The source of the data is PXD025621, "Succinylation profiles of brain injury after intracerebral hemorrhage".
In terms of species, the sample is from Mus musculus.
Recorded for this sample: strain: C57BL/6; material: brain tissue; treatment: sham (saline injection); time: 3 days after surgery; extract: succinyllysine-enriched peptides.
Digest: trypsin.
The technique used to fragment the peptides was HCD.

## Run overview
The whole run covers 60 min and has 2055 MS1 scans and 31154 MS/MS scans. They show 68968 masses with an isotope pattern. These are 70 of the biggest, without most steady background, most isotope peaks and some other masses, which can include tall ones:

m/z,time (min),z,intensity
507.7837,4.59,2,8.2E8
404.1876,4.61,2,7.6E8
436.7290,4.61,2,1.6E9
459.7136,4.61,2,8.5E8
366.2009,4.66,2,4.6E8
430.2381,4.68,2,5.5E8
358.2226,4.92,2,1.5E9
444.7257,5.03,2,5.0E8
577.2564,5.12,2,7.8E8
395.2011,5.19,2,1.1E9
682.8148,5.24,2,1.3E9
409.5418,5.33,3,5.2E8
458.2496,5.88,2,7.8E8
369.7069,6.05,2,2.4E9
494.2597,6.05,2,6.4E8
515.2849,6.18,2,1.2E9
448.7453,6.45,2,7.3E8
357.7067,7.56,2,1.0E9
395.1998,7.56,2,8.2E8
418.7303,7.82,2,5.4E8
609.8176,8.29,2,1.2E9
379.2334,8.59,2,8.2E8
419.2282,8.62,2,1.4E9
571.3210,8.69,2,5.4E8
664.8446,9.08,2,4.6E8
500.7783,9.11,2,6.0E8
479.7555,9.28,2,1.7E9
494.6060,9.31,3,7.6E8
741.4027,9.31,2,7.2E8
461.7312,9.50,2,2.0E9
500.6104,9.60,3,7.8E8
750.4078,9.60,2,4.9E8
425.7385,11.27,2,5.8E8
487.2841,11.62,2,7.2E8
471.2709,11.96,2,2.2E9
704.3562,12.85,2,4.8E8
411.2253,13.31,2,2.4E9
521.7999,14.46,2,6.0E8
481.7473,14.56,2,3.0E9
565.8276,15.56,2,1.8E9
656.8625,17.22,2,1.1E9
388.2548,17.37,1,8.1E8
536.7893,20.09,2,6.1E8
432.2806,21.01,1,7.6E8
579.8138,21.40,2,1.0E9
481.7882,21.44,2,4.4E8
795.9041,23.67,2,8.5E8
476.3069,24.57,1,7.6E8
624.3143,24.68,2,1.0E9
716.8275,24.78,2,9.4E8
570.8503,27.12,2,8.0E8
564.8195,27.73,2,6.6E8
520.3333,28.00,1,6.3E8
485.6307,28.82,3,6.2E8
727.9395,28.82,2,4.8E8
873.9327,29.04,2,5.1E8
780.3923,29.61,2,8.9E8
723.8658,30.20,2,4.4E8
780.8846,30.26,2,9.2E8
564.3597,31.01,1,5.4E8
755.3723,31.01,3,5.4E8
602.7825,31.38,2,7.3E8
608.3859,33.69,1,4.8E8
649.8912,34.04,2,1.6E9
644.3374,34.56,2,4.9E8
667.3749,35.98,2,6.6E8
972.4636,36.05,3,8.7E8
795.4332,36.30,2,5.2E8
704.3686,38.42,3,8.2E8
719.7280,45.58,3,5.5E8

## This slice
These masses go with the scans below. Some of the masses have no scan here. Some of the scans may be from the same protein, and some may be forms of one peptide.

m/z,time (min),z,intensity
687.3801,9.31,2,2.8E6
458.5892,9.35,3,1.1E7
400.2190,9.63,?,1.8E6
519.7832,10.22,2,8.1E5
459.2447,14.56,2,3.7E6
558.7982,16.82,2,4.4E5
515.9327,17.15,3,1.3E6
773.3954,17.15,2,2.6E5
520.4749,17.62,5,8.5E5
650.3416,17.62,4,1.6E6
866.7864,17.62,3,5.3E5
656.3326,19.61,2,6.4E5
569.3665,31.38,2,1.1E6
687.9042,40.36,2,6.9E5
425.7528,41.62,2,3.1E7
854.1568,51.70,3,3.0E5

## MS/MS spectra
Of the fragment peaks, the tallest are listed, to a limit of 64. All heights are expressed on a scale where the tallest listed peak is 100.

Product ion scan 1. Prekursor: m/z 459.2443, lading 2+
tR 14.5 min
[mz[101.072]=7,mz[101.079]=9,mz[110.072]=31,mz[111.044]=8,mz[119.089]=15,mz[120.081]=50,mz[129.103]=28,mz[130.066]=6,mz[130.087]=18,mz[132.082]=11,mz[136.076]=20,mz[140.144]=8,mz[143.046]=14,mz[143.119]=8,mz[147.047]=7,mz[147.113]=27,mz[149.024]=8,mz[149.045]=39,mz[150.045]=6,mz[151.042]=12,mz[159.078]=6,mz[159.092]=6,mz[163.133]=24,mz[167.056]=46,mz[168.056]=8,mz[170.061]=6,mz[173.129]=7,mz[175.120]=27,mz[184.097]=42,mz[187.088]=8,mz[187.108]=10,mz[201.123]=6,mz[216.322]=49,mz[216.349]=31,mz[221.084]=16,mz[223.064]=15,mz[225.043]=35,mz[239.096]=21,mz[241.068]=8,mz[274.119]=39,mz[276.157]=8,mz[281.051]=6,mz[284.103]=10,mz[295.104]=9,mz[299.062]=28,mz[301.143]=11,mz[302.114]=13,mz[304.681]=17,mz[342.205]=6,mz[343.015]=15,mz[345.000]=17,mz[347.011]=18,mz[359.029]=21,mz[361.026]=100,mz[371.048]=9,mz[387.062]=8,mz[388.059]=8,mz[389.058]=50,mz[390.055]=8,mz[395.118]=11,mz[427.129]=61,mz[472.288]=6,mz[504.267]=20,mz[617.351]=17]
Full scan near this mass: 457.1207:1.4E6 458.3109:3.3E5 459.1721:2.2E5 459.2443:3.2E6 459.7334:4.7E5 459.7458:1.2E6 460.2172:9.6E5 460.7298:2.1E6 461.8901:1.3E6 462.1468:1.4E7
What each peak is: -
What it could be: unidentified

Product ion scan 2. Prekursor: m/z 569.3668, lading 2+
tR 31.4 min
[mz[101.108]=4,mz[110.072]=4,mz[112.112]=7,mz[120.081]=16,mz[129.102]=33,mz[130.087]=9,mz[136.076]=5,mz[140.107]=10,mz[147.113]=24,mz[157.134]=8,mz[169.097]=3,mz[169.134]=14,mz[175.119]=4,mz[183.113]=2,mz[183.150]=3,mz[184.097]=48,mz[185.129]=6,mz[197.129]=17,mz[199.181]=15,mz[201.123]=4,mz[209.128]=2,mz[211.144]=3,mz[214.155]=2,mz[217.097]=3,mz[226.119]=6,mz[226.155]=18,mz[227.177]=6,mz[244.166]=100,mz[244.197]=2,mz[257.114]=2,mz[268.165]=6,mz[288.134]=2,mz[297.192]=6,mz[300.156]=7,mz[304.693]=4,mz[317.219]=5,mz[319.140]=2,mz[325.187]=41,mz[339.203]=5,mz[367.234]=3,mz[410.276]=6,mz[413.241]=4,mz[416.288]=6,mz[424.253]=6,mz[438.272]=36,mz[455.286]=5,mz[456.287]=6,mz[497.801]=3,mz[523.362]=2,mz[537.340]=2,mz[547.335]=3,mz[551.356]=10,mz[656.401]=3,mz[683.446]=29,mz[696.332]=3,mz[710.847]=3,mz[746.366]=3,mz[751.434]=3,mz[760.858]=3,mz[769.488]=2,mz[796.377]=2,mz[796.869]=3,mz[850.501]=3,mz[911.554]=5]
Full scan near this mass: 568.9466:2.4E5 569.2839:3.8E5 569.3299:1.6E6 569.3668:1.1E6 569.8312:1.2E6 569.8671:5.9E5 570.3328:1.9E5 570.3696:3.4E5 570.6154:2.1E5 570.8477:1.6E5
What each peak is: 129.102 = y1-H2O, 683.446 = y7, 147.113 = y1, 199.181 = a2, 130.087 = y1-NH3, 227.177 = b2, 456.287 = y8²⁺, 416.288 = y4, 317.219 = y3, 455.286 = b3, 911.554 = y8, 101.108 = imm(K)
What it could be:
- LLK[+100.0160]PAVVGIK: almost certain, 99%

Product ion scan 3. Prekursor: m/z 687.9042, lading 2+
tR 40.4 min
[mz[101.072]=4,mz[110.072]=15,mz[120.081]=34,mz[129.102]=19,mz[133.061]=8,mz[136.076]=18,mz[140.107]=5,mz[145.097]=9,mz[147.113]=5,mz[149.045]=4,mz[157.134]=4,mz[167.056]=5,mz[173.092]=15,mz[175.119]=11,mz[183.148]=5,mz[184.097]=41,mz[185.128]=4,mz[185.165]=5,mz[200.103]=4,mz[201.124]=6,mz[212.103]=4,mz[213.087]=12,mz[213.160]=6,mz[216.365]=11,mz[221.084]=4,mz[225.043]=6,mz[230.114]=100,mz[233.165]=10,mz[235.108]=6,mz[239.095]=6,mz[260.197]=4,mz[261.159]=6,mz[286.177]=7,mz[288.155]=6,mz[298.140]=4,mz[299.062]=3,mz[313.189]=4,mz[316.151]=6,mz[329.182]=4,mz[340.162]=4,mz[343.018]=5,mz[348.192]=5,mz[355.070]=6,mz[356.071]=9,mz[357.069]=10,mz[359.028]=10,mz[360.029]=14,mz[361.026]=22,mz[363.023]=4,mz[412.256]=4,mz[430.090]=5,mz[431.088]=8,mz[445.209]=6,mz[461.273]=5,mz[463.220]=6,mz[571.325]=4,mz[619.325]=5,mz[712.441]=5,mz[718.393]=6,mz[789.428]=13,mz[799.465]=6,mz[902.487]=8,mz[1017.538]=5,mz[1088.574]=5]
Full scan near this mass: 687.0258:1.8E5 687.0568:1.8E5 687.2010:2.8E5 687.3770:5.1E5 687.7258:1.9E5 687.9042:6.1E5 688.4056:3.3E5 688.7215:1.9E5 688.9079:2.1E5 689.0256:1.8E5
What each peak is: -
What it could be: unknown

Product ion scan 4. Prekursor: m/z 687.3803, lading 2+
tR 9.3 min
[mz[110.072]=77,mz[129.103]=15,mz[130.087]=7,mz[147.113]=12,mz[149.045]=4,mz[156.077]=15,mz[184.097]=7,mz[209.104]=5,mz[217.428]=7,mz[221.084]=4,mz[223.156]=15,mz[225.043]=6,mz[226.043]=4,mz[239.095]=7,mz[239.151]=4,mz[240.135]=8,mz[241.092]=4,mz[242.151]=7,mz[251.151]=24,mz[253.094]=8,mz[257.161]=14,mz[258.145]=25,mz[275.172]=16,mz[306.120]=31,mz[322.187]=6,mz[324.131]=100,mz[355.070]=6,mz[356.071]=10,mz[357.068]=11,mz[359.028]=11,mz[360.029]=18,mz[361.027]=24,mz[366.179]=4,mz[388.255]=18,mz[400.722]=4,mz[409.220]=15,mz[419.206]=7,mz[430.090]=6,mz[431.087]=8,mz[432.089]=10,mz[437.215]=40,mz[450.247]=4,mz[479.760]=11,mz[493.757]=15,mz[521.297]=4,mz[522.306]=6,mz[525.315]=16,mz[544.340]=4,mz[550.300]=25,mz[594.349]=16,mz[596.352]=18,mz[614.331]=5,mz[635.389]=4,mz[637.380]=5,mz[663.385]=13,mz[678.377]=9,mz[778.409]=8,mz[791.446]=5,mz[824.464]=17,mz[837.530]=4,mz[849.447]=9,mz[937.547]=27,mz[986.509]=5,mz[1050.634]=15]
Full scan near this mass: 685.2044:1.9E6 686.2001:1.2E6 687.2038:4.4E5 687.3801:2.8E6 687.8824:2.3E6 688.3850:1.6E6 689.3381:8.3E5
What each peak is: 324.131 = b3, 110.072 = imm(H), 437.215 = b4, 306.120 = b3-H2O, 937.547 = y7, 550.300 = b5, 258.145 = y2-NH3, 251.151 = int(HL), 596.352 = y5, 388.255 = y3, 824.464 = y6, 275.172 = y2, 525.315 = y4, 594.349 = y9²⁺, 129.103 = y1-H2O, 493.757 = b8²⁺, 223.156 = int(HL-CO), 1050.634 = y8, 409.220 = a4, 257.161 = y2-H2O, 147.113 = y1, 849.447 = b7, 678.377 = prec-H2O²⁺, 253.094 = int(DH), 778.409 = b6, 130.087 = y1-NH3, 419.206 = b4-H2O, 242.151 = int(LQ), 522.306 = a5, 322.187 = int(AHL), 209.104 = int(AH), 614.331 = b10²⁺, 986.509 = b8, 366.179 = int(DHL), 450.247 = int(AHLQ)
What it could be:
- ADHLLK[+100.0160]AHLQK: almost certain, 99%

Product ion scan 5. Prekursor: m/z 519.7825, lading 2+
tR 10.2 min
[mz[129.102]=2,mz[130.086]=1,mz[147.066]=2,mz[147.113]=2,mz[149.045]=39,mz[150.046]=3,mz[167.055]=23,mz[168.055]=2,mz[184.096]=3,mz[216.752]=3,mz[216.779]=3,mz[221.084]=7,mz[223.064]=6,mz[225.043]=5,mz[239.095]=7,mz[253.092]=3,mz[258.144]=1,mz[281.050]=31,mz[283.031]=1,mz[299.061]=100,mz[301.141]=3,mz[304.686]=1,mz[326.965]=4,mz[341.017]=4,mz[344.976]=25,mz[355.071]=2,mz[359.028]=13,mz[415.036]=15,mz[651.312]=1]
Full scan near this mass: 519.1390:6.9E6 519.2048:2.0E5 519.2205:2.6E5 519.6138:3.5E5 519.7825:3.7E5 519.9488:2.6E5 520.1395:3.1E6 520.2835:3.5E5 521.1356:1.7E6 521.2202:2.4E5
What each peak is: 253.092 = b2, 147.113 = y1, 129.102 = y1-H2O, 130.086 = y1-NH3, 258.144 = y2-NH3, 651.312 = b6
What it could be:
- DHAVDLIQK: about even, 55%
- other: about even, 45%

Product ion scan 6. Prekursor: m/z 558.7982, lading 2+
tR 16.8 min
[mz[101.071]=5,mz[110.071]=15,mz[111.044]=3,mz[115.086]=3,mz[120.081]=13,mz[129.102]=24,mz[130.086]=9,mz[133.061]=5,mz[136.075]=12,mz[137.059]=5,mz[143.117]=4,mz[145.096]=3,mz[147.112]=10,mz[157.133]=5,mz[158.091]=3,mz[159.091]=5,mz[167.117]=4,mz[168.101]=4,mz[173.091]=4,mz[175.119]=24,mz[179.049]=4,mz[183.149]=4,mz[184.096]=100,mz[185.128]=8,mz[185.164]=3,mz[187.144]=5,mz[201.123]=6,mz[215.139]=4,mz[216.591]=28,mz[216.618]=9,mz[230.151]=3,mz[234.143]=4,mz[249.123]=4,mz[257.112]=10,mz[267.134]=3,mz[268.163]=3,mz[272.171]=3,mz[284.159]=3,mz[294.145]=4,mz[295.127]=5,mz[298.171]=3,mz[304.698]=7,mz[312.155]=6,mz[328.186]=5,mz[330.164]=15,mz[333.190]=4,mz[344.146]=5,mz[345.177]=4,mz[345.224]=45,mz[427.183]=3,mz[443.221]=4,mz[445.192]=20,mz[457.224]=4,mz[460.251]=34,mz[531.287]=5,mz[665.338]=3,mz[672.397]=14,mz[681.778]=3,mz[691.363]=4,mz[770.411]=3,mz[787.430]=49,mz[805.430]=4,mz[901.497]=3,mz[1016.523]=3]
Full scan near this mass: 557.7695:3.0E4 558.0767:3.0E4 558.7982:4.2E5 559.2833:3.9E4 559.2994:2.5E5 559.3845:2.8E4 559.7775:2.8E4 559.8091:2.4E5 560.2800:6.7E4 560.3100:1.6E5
What each peak is: -
What it could be: unassigned

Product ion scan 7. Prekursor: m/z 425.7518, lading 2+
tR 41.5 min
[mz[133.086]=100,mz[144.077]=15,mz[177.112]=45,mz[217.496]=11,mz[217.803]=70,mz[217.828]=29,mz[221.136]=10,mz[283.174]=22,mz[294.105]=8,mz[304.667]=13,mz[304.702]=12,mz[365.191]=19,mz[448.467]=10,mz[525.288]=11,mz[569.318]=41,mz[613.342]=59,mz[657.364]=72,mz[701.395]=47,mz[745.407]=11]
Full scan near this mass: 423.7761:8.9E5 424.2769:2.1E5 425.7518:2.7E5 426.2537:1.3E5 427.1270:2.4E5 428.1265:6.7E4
What each peak is: -
What it could be: no peptide assigned

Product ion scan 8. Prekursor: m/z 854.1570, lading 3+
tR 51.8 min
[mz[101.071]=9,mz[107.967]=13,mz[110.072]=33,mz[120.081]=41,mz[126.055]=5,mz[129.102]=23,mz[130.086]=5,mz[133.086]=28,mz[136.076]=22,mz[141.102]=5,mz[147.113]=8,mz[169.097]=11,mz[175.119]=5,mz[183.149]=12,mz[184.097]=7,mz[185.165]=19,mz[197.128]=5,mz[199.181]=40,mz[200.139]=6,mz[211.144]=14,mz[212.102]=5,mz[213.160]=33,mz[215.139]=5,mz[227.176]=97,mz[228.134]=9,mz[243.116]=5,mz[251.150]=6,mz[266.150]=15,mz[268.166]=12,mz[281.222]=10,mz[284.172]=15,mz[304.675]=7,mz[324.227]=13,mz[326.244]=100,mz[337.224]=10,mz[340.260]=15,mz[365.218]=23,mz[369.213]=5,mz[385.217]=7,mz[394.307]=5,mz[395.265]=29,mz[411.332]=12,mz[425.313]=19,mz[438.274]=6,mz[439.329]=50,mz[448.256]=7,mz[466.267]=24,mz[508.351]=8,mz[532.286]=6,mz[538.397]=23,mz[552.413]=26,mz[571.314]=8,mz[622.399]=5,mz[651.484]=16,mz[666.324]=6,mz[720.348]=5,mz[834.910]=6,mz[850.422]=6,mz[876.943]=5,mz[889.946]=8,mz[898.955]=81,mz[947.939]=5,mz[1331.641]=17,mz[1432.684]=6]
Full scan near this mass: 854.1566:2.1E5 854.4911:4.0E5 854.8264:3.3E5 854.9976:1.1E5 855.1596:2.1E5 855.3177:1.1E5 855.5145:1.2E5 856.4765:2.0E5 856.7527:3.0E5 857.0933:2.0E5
What each peak is: 326.244 = b3, 227.176 = b2, 898.955 = y17²⁺, 439.329 = b4, 120.081 = imm(F), 199.181 = a2, 213.160 = int(LV), 110.072 = imm(H), 552.413 = b5, 466.267 = int(PPAVT), 129.102 = y1-H2O, 365.218 = int(PPAV), 425.313 = int(VILV), 185.165 = int(LV-CO), 1331.641 = y12, 651.484 = b6, 266.150 = int(PPA), 284.172 = y2, 211.144 = int(IP), 183.149 = int(IP-CO), 411.332 = a4, 268.166 = int(PAV), 169.097 = int(PA), 101.071 = imm(Q), 147.113 = y1, 889.946 = y17-H2O²⁺, 385.217 = y3, 532.286 = y4, 666.324 = y12²⁺, 850.422 = y16²⁺, 1432.684 = y13, 720.348 = y6, 369.213 = int(PAVT), 141.102 = int(PA-CO), 130.086 = y1-NH3
What it could be:
- LLVILVIPPAVTPGTDQLGMFTHK: almost certain, 99%

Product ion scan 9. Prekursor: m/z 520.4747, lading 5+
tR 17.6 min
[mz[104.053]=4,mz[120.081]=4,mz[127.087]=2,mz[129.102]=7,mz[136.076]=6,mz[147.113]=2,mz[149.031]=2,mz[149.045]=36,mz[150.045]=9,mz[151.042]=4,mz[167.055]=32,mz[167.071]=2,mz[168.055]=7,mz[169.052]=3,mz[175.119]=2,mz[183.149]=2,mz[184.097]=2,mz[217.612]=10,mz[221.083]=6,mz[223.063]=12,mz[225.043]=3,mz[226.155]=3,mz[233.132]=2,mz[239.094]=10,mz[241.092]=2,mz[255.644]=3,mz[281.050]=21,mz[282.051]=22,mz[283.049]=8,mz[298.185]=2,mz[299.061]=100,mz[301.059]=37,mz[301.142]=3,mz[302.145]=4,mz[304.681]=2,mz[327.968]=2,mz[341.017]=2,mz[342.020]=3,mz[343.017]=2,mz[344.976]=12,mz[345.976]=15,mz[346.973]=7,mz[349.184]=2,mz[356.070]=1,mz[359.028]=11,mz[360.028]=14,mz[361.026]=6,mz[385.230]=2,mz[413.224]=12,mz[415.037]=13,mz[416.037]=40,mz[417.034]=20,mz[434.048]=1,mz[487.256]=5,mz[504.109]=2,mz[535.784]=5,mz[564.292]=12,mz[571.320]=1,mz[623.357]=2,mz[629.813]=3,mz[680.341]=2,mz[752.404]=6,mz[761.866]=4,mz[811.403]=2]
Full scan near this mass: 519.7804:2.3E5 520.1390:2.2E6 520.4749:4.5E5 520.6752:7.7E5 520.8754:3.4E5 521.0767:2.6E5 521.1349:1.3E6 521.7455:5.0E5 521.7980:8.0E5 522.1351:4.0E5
What each peak is: 564.292 = y10²⁺, 413.224 = b4, 136.076 = imm(Y), 752.404 = b7, 535.784 = y9²⁺, 487.256 = y8²⁺, 104.053 = imm(M), 761.866 = y13²⁺, 629.813 = y11²⁺, 255.644 = b5²⁺, 623.357 = b6, 385.230 = a4, 175.119 = y1, 811.403 = y14²⁺, 680.341 = y12²⁺, 349.184 = y3
What it could be:
- ARGQPLEPKVYTMGPPREELSSR: highly likely, 90%

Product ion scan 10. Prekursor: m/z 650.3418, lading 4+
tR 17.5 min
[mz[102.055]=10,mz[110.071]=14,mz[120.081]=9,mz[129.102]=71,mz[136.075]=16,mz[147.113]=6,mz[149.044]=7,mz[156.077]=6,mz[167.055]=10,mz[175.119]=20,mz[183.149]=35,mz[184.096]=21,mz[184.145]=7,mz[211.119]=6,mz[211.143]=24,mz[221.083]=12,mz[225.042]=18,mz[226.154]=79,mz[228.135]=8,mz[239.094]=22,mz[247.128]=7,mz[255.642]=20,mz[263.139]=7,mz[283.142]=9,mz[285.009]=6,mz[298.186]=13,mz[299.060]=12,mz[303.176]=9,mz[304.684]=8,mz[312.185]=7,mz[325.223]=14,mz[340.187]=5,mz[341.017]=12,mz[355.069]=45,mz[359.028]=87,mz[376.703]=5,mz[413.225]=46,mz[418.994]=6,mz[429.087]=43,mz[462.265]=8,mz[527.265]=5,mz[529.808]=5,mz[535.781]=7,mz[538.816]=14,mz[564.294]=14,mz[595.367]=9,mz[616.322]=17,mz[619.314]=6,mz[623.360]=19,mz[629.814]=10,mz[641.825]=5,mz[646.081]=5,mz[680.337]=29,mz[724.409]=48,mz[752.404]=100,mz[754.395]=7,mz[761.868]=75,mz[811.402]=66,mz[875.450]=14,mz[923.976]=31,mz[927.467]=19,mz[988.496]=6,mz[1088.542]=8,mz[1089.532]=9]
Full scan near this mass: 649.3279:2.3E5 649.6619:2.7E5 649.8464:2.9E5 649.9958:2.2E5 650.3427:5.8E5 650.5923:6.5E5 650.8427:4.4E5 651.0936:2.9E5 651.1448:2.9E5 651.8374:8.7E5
The same neutral mass as scan 9, at another charge and at about the same time. Shared peaks include scan 9's b7, y1, y9²⁺, y10²⁺, y11²⁺, y12²⁺, y13²⁺ and y14²⁺.
What each peak is: 752.404 = b7, 226.154 = int(PK), 761.868 = y13²⁺, 811.402 = y14²⁺, 724.409 = a7, 413.225 = b4, 183.149 = int(PL-CO), 923.976 = y16²⁺, 680.337 = y12²⁺, 211.143 = int(PL), 255.642 = b5²⁺, 175.119 = y1, 623.360 = b6, 616.322 = y16³⁺, 136.075 = imm(Y), 325.223 = int(PKV), 538.816 = b10²⁺, 875.450 = y15²⁺, 564.294 = y10²⁺, 629.814 = y11²⁺, 102.055 = imm(E), 303.176 = b6-H2O²⁺, 595.367 = a6, 462.265 = y4, 263.139 = int(VY), 312.185 = b6²⁺, 247.128 = b5-NH3²⁺, 535.781 = y9²⁺, 211.119 = b2-NH3, 988.496 = y17²⁺, 527.265 = y9-NH3²⁺, 340.187 = int(PLE), 529.808 = b10-H2O²⁺, 376.703 = b7²⁺, 646.081 = prec-NH3⁴⁺
What it could be:
- ARGQPLEPKVYTMGPPREELSSR: almost certain, 99%

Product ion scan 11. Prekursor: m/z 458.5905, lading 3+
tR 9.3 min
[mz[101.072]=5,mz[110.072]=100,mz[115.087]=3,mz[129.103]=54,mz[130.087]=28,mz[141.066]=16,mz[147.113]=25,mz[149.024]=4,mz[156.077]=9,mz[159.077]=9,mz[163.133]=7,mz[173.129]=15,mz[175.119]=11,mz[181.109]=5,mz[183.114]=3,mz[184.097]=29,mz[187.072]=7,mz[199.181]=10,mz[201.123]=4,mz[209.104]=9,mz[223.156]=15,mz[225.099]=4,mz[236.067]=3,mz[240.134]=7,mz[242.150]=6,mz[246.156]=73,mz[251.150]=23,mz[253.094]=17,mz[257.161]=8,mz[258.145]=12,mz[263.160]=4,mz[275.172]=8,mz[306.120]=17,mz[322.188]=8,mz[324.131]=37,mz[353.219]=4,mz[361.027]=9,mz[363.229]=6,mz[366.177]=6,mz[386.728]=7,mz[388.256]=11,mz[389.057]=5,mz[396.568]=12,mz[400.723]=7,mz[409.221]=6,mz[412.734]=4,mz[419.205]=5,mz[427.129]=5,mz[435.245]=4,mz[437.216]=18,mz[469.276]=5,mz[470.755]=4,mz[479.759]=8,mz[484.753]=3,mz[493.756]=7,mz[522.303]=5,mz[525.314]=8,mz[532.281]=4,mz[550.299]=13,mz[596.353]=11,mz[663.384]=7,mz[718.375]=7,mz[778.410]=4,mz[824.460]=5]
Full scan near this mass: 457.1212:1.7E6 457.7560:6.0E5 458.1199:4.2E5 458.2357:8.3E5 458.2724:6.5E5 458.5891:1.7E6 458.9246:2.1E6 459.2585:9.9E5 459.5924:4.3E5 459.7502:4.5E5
The same neutral mass as scan 4, at another charge and at about the same time. Recurring here: scan 4's b6, b8²⁺, y1, y2, y3, y4, y5 and y6.
What each peak is: 110.072 = imm(H), 129.103 = y1-H2O, 324.131 = b3, 130.087 = y1-NH3, 147.113 = y1, 251.150 = int(HL), 437.216 = b4, 253.094 = int(DH), 306.120 = b3-H2O, 223.156 = int(HL-CO), 550.299 = b5, 258.145 = y2-NH3, 396.568 = y9³⁺, 388.256 = y3, 596.353 = y5, 159.077 = a2, 209.104 = int(AH), 257.161 = y2-H2O, 525.314 = y4, 322.188 = int(AHL), 275.172 = y2, 493.756 = b8²⁺, 187.072 = b2, 242.150 = int(LQ), 366.177 = int(DHL), 409.221 = a4, 469.276 = y7²⁺, 824.460 = y6, 101.072 = imm(Q), 419.205 = b4-H2O, 522.303 = a5, 181.109 = int(AH-CO), 263.160 = y4²⁺, 412.734 = y6²⁺, 778.410 = b6, 225.099 = int(DH-CO), 484.753 = b8-H2O²⁺
What it could be:
- ADHLLK[+100.0160]AHLQK: almost certain, 99%

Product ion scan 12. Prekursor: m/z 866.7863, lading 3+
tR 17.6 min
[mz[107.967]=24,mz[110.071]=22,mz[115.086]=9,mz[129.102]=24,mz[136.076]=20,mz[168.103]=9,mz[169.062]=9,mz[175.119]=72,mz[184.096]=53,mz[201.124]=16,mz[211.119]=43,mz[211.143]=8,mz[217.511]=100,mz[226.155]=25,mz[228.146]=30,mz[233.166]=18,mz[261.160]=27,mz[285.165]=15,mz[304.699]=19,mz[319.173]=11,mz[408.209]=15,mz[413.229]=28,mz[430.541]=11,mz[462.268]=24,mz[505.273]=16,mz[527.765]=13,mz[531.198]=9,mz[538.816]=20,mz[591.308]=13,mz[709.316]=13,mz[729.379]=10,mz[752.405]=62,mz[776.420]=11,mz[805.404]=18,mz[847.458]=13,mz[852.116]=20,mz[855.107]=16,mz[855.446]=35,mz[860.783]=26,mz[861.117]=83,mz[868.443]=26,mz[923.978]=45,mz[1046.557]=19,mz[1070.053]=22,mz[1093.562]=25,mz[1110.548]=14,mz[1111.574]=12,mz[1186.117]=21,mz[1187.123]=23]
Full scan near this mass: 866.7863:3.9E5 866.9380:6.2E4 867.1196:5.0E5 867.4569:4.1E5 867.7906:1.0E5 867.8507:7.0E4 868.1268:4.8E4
The same neutral mass as scan 9, at another charge and at about the same time. Recurring here: that scan's b4, b7 and y1.
What each peak is: 861.117 = prec-NH3³⁺, 175.119 = y1, 752.405 = b7, 923.978 = y16²⁺, 211.119 = b2-NH3, 228.146 = b2, 413.229 = b4, 860.783 = prec-H2O³⁺, 1093.562 = y19²⁺, 226.155 = int(PK), 462.268 = y4, 1186.117 = y21²⁺, 538.816 = b10²⁺, 136.076 = imm(Y), 201.124 = int(LS), 285.165 = b3, 1110.548 = y10-NH3, 591.308 = y5, 211.143 = int(PL)
What it could be:
- ARGQPLEPKVYTMGPPREELSSR: highly likely, 90%

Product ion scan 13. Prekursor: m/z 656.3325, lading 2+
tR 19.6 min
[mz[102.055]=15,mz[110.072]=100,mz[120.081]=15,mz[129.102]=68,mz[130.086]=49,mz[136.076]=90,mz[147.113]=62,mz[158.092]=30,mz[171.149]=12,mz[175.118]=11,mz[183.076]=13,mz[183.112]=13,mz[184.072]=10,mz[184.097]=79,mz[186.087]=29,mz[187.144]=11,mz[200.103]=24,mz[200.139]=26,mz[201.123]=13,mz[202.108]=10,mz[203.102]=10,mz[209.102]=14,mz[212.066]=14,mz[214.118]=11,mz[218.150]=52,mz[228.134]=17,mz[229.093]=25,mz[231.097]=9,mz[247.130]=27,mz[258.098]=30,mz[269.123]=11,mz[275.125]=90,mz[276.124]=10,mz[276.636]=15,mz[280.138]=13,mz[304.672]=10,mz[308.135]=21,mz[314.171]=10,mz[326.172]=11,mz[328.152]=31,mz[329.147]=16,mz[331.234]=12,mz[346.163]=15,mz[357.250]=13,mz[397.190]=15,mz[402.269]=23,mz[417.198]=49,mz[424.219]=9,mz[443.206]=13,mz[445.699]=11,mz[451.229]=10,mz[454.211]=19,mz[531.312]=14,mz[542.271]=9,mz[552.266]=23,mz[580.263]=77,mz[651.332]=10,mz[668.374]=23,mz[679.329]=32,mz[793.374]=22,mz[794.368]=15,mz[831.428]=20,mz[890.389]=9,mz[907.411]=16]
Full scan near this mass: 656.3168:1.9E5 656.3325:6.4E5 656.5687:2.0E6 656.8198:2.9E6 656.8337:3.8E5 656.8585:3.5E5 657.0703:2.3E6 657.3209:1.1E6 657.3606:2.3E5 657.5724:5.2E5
What each peak is: -
What it could be: no reliable match

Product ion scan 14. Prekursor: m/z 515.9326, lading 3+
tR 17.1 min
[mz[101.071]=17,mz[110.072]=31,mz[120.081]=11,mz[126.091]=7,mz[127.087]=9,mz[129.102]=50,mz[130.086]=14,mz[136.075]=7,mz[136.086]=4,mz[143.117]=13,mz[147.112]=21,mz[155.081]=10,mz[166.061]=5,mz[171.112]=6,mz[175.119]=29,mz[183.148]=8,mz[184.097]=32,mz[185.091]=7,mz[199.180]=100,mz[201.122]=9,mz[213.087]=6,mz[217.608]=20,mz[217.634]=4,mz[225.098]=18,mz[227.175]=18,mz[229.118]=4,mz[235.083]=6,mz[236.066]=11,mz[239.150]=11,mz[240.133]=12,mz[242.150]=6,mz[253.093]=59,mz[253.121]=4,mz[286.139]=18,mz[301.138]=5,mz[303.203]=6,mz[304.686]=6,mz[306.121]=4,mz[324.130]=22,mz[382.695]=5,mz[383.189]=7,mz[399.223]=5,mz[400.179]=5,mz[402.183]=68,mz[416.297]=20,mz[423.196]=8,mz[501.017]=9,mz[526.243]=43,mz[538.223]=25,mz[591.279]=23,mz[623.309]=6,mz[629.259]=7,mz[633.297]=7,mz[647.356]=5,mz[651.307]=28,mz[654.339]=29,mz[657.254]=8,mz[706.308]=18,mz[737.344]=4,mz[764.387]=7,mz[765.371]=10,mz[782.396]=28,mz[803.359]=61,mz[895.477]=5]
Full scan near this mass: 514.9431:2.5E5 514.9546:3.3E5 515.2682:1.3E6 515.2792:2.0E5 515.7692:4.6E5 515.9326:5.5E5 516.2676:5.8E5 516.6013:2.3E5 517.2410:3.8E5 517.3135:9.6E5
What each peak is: 253.093 = b2, 526.243 = y4, 110.072 = imm(H), 654.339 = y5, 175.119 = y1, 651.307 = b6, 782.396 = y6, 538.223 = b5, 324.130 = b3, 225.098 = a2, 286.139 = int(AVD), 101.071 = imm(Q), 765.371 = y6-NH3, 423.196 = b4, 764.387 = b7, 383.189 = y6-NH3²⁺, 136.075 = imm(Y), 633.297 = b6-H2O, 623.309 = a6, 235.083 = b2-H2O, 647.356 = y11²⁺, 895.477 = y7, 382.695 = b7²⁺, 399.223 = int(AVDL), 306.121 = b3-H2O
What it could be:
- DHAVDLIQKGYMR: almost certain, 99%

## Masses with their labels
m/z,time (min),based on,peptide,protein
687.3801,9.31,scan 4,ADHLLK[+100.0160]AHLQK,Gars1
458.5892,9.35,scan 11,ADHLLK[+100.0160]AHLQK,Gars1
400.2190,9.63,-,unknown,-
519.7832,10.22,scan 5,DHAVDLIQK (uncertain),"C4b, if the peptide is right"
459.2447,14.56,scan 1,unknown,-
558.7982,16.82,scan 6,unknown,-
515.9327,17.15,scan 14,DHAVDLIQKGYMR,C4b
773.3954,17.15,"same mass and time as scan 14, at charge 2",DHAVDLIQKGYMR,C4b
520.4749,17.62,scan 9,ARGQPLEPKVYTMGPPREELSSR,-
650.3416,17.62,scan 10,ARGQPLEPKVYTMGPPREELSSR,-
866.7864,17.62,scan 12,ARGQPLEPKVYTMGPPREELSSR,-
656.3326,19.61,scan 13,unknown,-
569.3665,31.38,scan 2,LLK[+100.0160]PAVVGIK,Cacna2d1
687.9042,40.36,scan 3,unknown,-
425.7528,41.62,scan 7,"likely an ethoxylated polymer, one of a series 44.026 Da apart in neutral mass",-
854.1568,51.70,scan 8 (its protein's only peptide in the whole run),LLVILVIPPAVTPGTDQLGMFTHK,Chid1 (rests on one peptide)